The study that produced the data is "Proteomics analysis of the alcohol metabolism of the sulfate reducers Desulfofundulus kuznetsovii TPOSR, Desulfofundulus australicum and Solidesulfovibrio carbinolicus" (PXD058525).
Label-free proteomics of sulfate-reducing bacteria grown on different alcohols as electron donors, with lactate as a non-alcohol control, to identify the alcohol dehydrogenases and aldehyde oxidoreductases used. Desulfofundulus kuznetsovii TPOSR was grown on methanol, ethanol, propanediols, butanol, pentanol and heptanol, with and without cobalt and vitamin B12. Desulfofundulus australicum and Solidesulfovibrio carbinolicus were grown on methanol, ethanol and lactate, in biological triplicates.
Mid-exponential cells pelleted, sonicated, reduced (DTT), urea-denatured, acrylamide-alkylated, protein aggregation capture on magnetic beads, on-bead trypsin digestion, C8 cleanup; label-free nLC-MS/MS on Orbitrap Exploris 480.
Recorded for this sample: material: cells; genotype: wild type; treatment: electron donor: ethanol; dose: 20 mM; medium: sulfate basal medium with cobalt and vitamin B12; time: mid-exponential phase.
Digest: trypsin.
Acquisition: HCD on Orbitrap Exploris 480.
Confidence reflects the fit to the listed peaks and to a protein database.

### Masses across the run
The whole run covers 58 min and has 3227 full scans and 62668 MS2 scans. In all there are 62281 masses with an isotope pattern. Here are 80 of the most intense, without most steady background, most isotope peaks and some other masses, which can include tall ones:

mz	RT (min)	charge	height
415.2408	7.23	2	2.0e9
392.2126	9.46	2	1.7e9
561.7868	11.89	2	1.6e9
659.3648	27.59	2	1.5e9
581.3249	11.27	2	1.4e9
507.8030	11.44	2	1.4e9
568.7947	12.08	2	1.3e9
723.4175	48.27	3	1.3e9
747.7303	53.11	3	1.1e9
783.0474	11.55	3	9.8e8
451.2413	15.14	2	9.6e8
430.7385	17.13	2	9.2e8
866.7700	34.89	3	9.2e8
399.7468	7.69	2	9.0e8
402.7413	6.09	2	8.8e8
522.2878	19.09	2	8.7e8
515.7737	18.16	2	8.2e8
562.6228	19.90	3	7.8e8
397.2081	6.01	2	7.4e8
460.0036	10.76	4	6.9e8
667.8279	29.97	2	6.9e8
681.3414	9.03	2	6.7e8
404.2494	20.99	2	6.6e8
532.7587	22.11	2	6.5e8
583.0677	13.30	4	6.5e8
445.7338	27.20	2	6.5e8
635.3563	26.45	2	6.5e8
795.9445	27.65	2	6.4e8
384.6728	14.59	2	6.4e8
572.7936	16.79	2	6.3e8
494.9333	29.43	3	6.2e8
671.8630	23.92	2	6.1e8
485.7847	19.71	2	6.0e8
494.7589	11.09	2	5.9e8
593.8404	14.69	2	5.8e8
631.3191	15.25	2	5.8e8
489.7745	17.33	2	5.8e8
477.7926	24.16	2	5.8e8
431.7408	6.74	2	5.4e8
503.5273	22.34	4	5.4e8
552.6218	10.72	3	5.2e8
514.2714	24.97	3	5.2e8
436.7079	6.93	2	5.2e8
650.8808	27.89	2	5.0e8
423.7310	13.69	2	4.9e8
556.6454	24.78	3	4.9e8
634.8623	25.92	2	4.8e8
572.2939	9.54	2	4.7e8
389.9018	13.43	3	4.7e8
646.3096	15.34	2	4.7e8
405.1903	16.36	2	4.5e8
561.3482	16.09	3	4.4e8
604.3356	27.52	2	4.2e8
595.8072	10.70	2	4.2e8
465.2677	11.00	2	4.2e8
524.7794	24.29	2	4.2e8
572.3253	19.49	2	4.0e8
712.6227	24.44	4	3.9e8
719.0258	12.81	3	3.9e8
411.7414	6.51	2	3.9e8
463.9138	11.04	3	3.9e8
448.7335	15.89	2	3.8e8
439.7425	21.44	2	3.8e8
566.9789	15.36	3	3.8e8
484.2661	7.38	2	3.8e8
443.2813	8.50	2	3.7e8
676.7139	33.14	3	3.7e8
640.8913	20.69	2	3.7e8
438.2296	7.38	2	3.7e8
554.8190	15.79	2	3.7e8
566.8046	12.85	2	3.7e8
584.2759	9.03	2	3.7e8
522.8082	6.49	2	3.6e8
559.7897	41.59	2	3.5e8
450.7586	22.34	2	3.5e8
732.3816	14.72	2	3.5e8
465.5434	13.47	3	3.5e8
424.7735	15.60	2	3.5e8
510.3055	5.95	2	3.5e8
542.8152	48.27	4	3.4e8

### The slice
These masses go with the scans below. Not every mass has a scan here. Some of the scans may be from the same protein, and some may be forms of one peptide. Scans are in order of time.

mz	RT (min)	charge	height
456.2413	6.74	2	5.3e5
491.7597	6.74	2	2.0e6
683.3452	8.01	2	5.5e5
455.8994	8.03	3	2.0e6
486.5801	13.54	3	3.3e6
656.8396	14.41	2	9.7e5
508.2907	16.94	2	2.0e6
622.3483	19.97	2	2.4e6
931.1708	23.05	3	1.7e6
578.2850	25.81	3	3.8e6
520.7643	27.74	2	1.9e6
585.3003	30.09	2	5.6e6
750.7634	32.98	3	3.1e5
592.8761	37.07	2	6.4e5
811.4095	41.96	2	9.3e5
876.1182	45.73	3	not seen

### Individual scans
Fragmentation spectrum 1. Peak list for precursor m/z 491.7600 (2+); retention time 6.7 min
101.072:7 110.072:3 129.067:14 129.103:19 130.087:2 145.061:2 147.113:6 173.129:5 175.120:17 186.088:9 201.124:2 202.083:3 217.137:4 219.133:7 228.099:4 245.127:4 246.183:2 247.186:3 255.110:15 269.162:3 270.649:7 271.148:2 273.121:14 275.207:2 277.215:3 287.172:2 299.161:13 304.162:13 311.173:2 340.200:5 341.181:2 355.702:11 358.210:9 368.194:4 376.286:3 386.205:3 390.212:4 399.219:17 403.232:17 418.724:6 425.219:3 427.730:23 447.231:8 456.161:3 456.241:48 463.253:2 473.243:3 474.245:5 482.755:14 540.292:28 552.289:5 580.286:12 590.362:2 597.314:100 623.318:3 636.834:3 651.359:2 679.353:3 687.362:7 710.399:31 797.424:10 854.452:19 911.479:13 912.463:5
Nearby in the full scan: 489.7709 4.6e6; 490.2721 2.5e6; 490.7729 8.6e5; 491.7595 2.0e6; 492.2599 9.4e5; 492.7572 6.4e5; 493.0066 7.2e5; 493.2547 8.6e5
Fragment ions:
- a2, 101.072
- immonium H, 110.072
- b2, 129.067
- internal-GS, 145.061
- internal-SL-CO, 173.129
- y1, 175.120
- b3, 186.088
- internal-SL, 201.124
- internal-GGS, 202.083
- a4, 245.127
- b4-H2O, 255.110
- b4, 273.121
- y5++, 299.161
- y2, 304.162
- y6++, 355.702
- a5, 358.210
- b5-H2O, 368.194
- b5, 386.205
- y7-H2O++, 390.212
- y7++, 399.219
- y3, 403.232
- y8-H2O++, 418.724
- b6-H2O, 425.219
- y8++, 427.730
- y9-H2O++, 447.231
- y9++, 456.241
- p-H2O++, 482.755
- y4, 540.292
- a7, 552.289
- b7, 580.286
- y5, 597.314
- a8, 651.359
- b8, 679.353
- y6, 710.399
- y7, 797.424
- y8, 854.452
- y9, 911.479
Ranked matches:
1) AGGSLGHVER | 99%
Source protein: Radical SAM protein (C3Y92_12710, A0A4P6HPM6, Solidesulfovibrio carbinolicus)

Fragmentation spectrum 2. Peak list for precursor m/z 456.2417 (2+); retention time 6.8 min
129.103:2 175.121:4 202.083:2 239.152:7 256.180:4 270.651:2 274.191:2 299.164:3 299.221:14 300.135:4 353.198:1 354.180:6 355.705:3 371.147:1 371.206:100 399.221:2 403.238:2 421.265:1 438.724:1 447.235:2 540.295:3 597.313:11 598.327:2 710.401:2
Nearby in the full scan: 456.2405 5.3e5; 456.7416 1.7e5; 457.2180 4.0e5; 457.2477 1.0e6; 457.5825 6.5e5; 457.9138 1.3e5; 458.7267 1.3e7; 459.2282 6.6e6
Against scan 1, this peptide measures about 71.04 Da lighter. The two peak together, so the shorter may have broken off the longer in the ion source. The peaks in common include that scan's y1, y3, y4, y5, y5++, y6, y6++ and y7++. Shifted by that mass: scan 1's b4 to 202.083 (b3 here).
Fragment ions:
- y1, 175.121
- b3, 202.083
- y4++, 270.651
- y5++, 299.164
- b5-H2O, 354.180
- y6++, 355.705
- y7++, 399.221
- y3, 403.238
- p-H2O++, 447.235
- y4, 540.295
- y5, 597.313
- y6, 710.401
Ranked matches:
1) GGSLGHVER | 99%
Source protein: Radical SAM protein (C3Y92_12710, A0A4P6HPM6, Solidesulfovibrio carbinolicus)

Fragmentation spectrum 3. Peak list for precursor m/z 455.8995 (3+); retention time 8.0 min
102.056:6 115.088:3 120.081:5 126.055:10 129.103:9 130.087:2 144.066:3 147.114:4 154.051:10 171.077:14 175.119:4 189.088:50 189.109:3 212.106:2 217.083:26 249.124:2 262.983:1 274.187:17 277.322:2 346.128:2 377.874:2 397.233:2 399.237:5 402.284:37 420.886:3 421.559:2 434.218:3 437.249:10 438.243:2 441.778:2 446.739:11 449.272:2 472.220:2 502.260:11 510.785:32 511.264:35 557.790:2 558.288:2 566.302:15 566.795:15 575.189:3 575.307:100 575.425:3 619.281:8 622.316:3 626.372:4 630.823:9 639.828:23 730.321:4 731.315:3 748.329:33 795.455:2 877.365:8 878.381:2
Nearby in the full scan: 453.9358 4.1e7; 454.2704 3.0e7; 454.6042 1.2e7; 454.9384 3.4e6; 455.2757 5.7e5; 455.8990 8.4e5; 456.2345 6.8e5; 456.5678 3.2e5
Fragment ions:
- immonium E, 102.056
- immonium F, 120.081
- y1-H2O, 129.103
- y1-NH3, 130.087
- y1, 147.114
- a2, 189.088
- b2, 217.083
- b3, 346.128
- y3, 402.284
- y7++, 437.249
- internal-ARED, 472.220
- y8++, 510.785
- y9-H2O++, 566.302
- y9-NH3++, 566.795
- y9++, 575.307
- y10-H2O++, 630.823
- y10++, 639.828
Ranked matches:
1) SEEFAREDVRK | 99%
Source protein: Polysaccharide deacetylase (C3Y92_16955, A0A4P6HRI2, Solidesulfovibrio carbinolicus)

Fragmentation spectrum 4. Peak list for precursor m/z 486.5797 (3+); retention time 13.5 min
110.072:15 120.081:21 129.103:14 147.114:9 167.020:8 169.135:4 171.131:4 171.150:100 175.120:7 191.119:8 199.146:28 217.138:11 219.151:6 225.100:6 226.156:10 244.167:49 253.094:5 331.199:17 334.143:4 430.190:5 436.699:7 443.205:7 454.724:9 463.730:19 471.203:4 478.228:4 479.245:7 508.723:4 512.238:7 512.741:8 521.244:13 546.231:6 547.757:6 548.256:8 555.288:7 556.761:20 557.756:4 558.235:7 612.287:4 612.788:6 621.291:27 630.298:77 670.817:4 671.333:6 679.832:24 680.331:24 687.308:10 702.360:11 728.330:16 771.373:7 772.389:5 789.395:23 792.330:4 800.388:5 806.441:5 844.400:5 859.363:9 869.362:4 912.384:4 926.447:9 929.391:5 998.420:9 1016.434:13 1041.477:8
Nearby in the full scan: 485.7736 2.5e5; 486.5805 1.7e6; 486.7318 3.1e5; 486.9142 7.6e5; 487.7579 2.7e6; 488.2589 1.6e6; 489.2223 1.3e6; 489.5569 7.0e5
Fragment ions:
- immonium H, 110.072
- immonium F, 120.081
- y1-H2O, 129.103
- y1, 147.114
- a2, 171.150
- b2, 199.146
- internal-HS, 225.100
- y2-H2O, 226.156
- y2, 244.167
- internal-DH, 253.094
- y3, 331.199
- internal-FAD, 334.143
- y8-H2O++, 454.724
- y8++, 463.730
- internal-FADH, 471.203
- y9-H2O++, 512.238
- y9-H2O++ 13C, 512.741
- y9++, 521.244
- y10-H2O++, 547.757
- y10-H2O++ 13C, 548.256
- y5, 555.288
- y10++, 556.761
- y11-H2O++, 621.291
- y11++, 630.298
- y12++, 679.832
- y12++ 13C, 680.331
- y6, 702.360
- y7, 789.395
- y8, 926.447
- y9, 1041.477
Ranked matches:
1) VVFADHSFSHSPK | 99%
Source protein: Polysaccharide deacetylase (C3Y92_16955, A0A4P6HRI2, Solidesulfovibrio carbinolicus)

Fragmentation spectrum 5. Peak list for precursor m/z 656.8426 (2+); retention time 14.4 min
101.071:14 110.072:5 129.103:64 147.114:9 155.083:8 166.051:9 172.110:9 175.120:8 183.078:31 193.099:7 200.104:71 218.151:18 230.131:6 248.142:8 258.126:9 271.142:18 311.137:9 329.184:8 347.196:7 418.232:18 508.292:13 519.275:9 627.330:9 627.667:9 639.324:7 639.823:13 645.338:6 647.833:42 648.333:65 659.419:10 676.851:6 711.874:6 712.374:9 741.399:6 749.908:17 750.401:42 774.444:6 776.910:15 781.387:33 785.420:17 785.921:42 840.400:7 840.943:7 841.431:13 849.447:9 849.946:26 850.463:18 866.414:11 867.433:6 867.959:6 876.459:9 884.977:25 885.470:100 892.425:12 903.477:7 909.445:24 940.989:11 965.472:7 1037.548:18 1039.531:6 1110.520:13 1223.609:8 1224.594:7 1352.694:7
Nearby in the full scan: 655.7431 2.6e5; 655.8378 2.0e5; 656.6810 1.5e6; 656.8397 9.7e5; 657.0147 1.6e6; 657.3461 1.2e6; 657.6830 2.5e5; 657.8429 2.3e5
Fragment ions:
- a1, 101.071
- y1, 175.120
- a2, 248.142
- b2-H2O, 258.126
- y4, 508.292
- y9++, 519.275
- p-H2O++, 647.833
- p-NH3++, 648.333
- y7, 781.387
- b8, 892.425
- y8, 909.445
- y9, 1037.548
Ranked matches:
1) QFKQGTDSVFR | 99%
Source protein: Arginine/ornithine antiporter ArcD (C3Y92_00985, A0A4P6HLD1, Solidesulfovibrio carbinolicus)
Probable second peptide in the scan: AQAQAPDRNIEDLKAEAK, charge 3, m/z 656.68; its peaks: y1 147.114, b2 200.104, y2 218.151, b3 271.142, y3 347.196, y4 418.232, y7 774.444

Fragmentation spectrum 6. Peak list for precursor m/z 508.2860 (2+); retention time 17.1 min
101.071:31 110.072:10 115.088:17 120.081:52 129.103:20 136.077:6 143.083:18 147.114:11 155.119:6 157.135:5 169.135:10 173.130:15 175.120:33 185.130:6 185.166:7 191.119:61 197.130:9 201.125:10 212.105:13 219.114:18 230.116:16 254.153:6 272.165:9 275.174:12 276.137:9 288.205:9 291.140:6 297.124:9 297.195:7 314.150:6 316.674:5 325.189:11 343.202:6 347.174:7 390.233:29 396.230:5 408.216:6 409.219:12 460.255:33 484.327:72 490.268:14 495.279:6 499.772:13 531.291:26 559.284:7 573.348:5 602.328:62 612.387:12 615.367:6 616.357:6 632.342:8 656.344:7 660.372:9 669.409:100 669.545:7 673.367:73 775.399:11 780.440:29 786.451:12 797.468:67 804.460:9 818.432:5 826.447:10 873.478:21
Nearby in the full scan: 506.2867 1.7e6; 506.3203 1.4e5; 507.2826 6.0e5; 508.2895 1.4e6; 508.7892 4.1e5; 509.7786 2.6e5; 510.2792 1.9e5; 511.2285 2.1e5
Fragment ions:
- a2, 115.088
- b2, 143.083
- y1, 175.120
- b3-H2O, 212.105
- b3, 230.116
- b4-H2O, 325.189
- b4, 343.202
- b5-H2O, 396.230
- y4, 460.255
- p-NH3++, 499.772
- y5, 531.291
- y6, 602.328
- y7-NH3, 656.344
- y7, 673.367
- y8, 786.451
- y9, 873.478
Ranked matches:
1) AASLAAAGLDR | 98%
Source protein: Radical SAM protein (C3Y92_12710, A0A4P6HPM6, Solidesulfovibrio carbinolicus)
Probable second peptide in the scan: AFQGQPVLR, charge 2, m/z 508.29; its peaks: b2 219.114, y2 288.205, b3 347.174, y4 484.327, y5 612.387, y6 669.409, y7 797.468

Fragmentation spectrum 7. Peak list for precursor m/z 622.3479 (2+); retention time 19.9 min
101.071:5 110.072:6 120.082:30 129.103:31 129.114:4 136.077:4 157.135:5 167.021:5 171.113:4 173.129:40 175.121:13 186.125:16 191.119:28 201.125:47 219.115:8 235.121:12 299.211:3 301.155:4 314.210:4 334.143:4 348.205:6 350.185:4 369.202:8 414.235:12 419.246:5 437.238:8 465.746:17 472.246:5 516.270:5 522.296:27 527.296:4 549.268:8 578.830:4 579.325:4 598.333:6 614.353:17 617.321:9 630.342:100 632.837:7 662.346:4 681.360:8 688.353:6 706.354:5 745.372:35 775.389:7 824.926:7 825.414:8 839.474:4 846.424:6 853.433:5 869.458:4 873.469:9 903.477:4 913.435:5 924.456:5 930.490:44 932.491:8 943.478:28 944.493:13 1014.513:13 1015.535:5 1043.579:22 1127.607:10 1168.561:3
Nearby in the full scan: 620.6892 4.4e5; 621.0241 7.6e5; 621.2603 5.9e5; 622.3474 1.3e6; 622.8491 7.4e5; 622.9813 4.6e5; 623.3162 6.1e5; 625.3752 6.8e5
Fragment ions:
- immonium Q, 101.071
- immonium R, 129.114
- internal-LG, 171.113
- a2, 173.129
- y1, 175.121
- internal-GK, 186.125
- b2, 201.125
- internal-LGK, 299.211
- internal-GKD, 301.155
- b3, 314.210
- internal-LGKD, 414.235
- y7++, 437.238
- y8++, 465.746
- y4-NH3, 516.270
- y9++, 522.296
- y10++, 578.830
- b6, 614.353
- y5, 630.342
- y6, 745.372
- b8-NH3, 825.414
- y7, 873.469
- y8, 930.490
- y9, 1043.579
Ranked matches:
1) SLLGKDPMQVR | 99%
Source protein: Arginine/ornithine antiporter ArcD (C3Y92_00985, A0A4P6HLD1, Solidesulfovibrio carbinolicus)

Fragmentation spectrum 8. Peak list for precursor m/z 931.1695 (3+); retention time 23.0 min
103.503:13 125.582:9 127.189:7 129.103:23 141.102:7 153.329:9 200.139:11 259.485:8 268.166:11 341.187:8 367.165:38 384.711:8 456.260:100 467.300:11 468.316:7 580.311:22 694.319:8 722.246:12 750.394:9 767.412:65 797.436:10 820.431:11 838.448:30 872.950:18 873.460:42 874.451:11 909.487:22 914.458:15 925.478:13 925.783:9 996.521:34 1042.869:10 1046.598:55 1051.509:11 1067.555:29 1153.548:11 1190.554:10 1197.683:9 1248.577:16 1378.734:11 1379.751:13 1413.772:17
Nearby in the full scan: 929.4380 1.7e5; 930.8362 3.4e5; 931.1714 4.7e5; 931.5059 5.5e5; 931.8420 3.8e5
Fragment ions:
- b2, 200.139
- internal-PAV, 268.166
- internal-APTA, 341.187
- internal-PGPD, 367.165
- y4, 456.260
- b5, 467.300
- y7-NH3, 750.394
- y7, 767.412
- b18-NH3++, 797.436
- y8-H2O, 820.431
- y8, 838.448
- y18++, 872.950
- y18++ 13C, 873.460
- y9, 909.487
- y10, 996.521
- b12, 1046.598
- y11, 1067.555
- y14, 1378.734
Ranked matches:
1) AKPAVPAPTAAAPGPDPTLASAAPVDPSPR at M+1 | 90%
Source protein: Polysaccharide deacetylase (C3Y92_16955, A0A4P6HRI2, Solidesulfovibrio carbinolicus)

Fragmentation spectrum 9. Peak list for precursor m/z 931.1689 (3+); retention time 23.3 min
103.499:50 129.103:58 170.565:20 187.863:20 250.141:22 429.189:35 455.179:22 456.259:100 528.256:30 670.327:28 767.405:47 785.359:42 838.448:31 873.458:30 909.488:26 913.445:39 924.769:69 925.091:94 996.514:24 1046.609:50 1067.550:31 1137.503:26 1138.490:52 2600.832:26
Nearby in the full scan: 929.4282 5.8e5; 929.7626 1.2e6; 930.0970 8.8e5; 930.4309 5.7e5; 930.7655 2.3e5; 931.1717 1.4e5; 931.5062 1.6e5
Fragment ions:
- y4, 456.259
- y7, 767.405
- y8, 838.448
- y9, 909.488
- y10, 996.514
- b12, 1046.609
- y11, 1067.550
Ranked matches:
1) AKPAVPAPTAAAPGPDPTLASAAPVDPSPR at M+1 | 60%
Source protein: Polysaccharide deacetylase (C3Y92_16955, A0A4P6HRI2, Solidesulfovibrio carbinolicus), if the peptide is right

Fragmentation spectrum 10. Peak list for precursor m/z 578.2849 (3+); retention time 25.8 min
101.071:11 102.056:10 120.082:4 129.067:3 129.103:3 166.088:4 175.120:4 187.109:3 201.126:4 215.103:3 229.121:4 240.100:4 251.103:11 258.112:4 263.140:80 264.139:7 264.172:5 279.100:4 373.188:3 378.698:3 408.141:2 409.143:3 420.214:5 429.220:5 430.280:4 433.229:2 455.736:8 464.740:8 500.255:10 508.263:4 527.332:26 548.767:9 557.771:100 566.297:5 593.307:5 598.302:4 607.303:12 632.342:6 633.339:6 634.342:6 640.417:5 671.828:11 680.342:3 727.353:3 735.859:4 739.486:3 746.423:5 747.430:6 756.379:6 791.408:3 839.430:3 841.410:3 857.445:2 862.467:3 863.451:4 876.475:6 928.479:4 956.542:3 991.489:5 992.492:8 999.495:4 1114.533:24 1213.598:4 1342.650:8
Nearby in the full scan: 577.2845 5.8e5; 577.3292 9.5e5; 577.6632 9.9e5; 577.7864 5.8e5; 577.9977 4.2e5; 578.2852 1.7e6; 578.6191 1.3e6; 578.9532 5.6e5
Fragment ions:
- immonium Q, 101.071
- immonium E, 102.056
- immonium F, 120.082
- y1, 166.088
- internal-DV-CO, 187.109
- internal-VE-CO, 201.126
- internal-DV, 215.103
- internal-VE, 229.121
- internal-EQ-H2O, 240.100
- internal-EQ, 258.112
- y2, 263.140
- y3-H2O, 373.188
- b6++, 378.698
- b7-H2O++, 420.214
- b7++, 429.220
- b8-H2O++, 455.736
- b8++, 464.740
- b9++, 500.255
- b4, 508.263
- b10-H2O++, 548.767
- b10++, 557.771
- b11-H2O++, 598.302
- b11++, 607.303
- b12++, 671.828
- b13-NH3++, 727.353
- b13++, 735.859
- b6, 756.379
- b7-H2O, 839.430
- b7, 857.445
- b8, 928.479
- b9, 999.495
- b10, 1114.533
- b11, 1213.598
- b12, 1342.650
Ranked matches:
1) VRDHTFTAADVEQPF | 99%
Source protein: Arginine/ornithine antiporter ArcD (C3Y92_00985, A0A4P6HLD1, Solidesulfovibrio carbinolicus)
Probable second peptide in the scan: VLDHTPGAAEVLPAIAR, charge 3, m/z 577.33; its peaks: y1 175.120, y4 430.280, y5 527.332, b5 566.297, y6 640.417, y7 739.486, b8 791.408, b10 991.489

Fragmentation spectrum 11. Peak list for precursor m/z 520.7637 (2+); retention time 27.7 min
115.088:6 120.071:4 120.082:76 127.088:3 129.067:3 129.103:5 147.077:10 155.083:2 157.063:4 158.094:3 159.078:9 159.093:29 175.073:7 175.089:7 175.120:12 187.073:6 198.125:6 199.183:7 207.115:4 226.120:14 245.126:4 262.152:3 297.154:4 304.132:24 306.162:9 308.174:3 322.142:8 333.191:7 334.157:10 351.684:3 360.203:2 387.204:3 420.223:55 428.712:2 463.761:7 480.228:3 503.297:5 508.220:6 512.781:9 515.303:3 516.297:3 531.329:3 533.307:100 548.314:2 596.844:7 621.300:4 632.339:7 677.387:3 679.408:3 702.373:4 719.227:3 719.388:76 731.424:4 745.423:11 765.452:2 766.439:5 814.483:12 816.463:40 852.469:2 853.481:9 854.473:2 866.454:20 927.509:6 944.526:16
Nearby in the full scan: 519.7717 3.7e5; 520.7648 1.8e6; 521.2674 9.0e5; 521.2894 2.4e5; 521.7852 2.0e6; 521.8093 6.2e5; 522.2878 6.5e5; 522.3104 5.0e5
Fragment ions:
- immonium F, 120.082
- a2, 147.077
- b2-H2O, 157.063
- y1-NH3, 158.094
- internal-SA, 159.078
- immonium W, 159.093
- b2, 175.073
- y1, 175.120
- y2-NH3, 245.126
- y2, 262.152
- b3-H2O, 304.132
- internal-FW-CO, 306.162
- b3, 322.142
- y3, 333.191
- internal-FW, 334.157
- y6-NH3++, 351.684
- internal-WLS, 387.204
- y4, 420.223
- a4, 480.228
- b4, 508.220
- y5, 533.307
- y6, 719.388
- y7, 866.454
Ranked matches:
1) SSFWLSASR | 99%
Source protein: Arginine/ornithine antiporter ArcD (C3Y92_00985, A0A4P6HLD1, Solidesulfovibrio carbinolicus)

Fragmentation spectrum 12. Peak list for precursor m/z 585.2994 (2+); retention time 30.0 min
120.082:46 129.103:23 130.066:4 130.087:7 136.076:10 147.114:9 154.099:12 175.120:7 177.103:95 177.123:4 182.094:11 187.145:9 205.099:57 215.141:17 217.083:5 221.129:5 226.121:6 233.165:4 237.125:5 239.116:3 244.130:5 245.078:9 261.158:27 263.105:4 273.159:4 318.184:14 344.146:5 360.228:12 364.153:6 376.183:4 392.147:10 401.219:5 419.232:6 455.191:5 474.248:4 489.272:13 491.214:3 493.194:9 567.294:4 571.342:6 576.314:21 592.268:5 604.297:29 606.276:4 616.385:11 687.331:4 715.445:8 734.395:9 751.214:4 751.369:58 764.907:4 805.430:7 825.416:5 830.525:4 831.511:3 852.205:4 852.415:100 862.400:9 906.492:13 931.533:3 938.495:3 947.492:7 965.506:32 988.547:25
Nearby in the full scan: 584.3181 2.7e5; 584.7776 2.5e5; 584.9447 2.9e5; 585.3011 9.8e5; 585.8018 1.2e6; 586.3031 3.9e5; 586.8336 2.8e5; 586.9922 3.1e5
Fragment ions:
- immonium F, 120.082
- y1-H2O, 129.103
- y1-NH3, 130.087
- y1, 147.114
- a2, 177.103
- internal-LT-CO, 187.145
- b2, 205.099
- internal-LT, 215.141
- internal-DE-CO, 217.083
- y2-NH3, 244.130
- internal-DE, 245.078
- y2, 261.158
- internal-FD, 263.105
- b3, 318.184
- internal-DEV, 344.146
- y3, 360.228
- internal-TFD, 364.153
- y6++, 376.183
- internal-FDE, 392.147
- b4-H2O, 401.219
- b4, 419.232
- y8-H2O++, 474.248
- y4, 489.272
- internal-FDEV, 491.214
- internal-TFDE, 493.194
- y5, 604.297
- y6, 751.369
- y7, 852.415
- y8-H2O, 947.492
- y8, 965.506
Ranked matches:
1) GFLTFDEVNK | 99%
Source protein: RNA polymerase sigma factor SigA (sigA, A0A4P6I173, Solidesulfovibrio carbinolicus)

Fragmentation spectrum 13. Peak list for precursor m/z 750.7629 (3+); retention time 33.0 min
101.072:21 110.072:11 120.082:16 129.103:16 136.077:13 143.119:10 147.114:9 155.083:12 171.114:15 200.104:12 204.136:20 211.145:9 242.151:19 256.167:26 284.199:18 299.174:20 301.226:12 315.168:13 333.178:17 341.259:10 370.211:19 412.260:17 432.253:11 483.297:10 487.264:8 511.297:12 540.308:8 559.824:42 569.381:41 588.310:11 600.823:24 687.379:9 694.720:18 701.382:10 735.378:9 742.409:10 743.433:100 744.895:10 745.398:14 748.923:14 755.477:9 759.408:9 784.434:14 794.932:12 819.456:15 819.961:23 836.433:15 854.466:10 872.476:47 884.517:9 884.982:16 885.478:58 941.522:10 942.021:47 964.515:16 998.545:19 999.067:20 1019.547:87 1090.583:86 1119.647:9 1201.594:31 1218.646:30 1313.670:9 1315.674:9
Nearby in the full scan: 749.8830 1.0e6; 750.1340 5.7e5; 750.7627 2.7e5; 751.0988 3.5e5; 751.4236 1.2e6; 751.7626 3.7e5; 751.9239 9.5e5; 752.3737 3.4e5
Fragment ions: no assignments
Ranked matches: no reliable match
Some peaks fit a peptide that may have been co-isolated: LGIQAFEPTLVEGK, charge 2, m/z 751.42; its peaks: y1 147.114, b2 171.114, y2 204.136, b3 284.199, y3 333.178, y7 743.433, b7 759.408, y8 872.476, y9 1019.547, y10 1090.583

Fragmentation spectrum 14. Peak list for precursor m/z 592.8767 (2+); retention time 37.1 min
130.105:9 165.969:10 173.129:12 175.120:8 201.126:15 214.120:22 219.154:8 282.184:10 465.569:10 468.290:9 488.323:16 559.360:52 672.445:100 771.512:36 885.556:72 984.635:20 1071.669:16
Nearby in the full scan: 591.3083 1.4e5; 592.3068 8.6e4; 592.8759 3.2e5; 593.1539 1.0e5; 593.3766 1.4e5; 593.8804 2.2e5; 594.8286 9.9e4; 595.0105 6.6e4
Fragment ions:
- a2, 173.129
- y1, 175.120
- b2, 201.126
- internal-VN, 214.120
- b3-H2O, 282.184
- y4, 488.323
- y5, 559.360
- y6, 672.445
- y7, 771.512
- y8, 885.556
- y9, 984.635
- y10, 1071.669
Ranked matches:
1) LSVNVLATVLR | 99%
Source protein: Polysaccharide deacetylase (C3Y92_16955, A0A4P6HRI2, Solidesulfovibrio carbinolicus)

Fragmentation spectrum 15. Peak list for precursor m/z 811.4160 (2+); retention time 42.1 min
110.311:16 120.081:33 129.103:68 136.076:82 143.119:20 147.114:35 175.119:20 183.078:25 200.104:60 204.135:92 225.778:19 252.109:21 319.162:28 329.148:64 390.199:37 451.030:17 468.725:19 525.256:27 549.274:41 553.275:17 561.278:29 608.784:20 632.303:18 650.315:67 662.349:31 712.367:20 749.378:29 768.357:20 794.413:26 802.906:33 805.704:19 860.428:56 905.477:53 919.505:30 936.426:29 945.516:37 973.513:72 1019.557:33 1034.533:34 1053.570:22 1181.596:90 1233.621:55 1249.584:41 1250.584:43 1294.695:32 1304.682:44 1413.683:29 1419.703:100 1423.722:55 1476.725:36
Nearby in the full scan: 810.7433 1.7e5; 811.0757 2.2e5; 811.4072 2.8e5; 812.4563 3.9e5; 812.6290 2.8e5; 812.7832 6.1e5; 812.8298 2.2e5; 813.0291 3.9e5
Fragment ions: no assignments
Ranked matches: unknown

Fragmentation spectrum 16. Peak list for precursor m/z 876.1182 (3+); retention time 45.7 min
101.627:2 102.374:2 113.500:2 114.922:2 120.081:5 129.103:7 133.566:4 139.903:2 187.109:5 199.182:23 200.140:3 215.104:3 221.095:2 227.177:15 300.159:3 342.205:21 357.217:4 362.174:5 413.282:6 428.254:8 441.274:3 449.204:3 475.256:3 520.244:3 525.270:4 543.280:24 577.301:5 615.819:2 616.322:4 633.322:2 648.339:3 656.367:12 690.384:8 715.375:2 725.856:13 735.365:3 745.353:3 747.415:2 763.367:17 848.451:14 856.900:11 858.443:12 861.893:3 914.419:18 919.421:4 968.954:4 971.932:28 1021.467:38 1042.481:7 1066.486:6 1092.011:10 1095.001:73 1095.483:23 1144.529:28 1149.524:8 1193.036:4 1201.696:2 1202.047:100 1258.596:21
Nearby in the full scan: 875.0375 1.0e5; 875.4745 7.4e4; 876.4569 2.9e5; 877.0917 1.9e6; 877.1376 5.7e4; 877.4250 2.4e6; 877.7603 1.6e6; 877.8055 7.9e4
Fragment ions: no assignments
Ranked matches: not identified

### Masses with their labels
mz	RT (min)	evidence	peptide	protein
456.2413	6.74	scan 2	GGSLGHVER	Radical SAM protein (A0A4P6HPM6)
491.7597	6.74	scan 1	AGGSLGHVER	Radical SAM protein (A0A4P6HPM6)
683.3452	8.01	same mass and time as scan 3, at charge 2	SEEFAREDVRK	Polysaccharide deacetylase (A0A4P6HRI2)
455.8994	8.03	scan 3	SEEFAREDVRK	Polysaccharide deacetylase (A0A4P6HRI2)
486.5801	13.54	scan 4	VVFADHSFSHSPK	Polysaccharide deacetylase (A0A4P6HRI2)
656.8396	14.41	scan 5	QFKQGTDSVFR	Arginine/ornithine antiporter ArcD (A0A4P6HLD1)
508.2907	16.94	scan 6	AASLAAAGLDR	Radical SAM protein (A0A4P6HPM6)
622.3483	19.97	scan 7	SLLGKDPMQVR	Arginine/ornithine antiporter ArcD (A0A4P6HLD1)
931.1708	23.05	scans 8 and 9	AKPAVPAPTAAAPGPDPTLASAAPVDPSPR at M+1	Polysaccharide deacetylase (A0A4P6HRI2)
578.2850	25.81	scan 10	VRDHTFTAADVEQPF	Arginine/ornithine antiporter ArcD (A0A4P6HLD1)
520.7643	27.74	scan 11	SSFWLSASR	Arginine/ornithine antiporter ArcD (A0A4P6HLD1)
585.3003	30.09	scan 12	GFLTFDEVNK	sigA
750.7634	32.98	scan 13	unassigned	-
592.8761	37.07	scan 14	LSVNVLATVLR	Polysaccharide deacetylase (A0A4P6HRI2)
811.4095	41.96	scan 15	unassigned	-
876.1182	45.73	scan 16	unassigned	-

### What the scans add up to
- Scans 1, 2 and 6: 3 peptides of Radical SAM protein (C3Y92_12710, A0A4P6HPM6, Solidesulfovibrio carbinolicus). These scans cover residues 112-122 and 140-149 of its 473 residues.
- Scans 3, 4, 8 and 14: 4 peptides of Polysaccharide deacetylase (C3Y92_16955, A0A4P6HRI2, Solidesulfovibrio carbinolicus). These scans cover residues 139-151, 155-165, 229-239 and 248-277 of its 280 residues. Scan 9 may belong here too.
- Scans 5, 7, 10 and 11: 4 peptides of Arginine/ornithine antiporter ArcD (C3Y92_00985, A0A4P6HLD1, Solidesulfovibrio carbinolicus). These scans cover residues 11-19 and 102-138 of its 138 residues.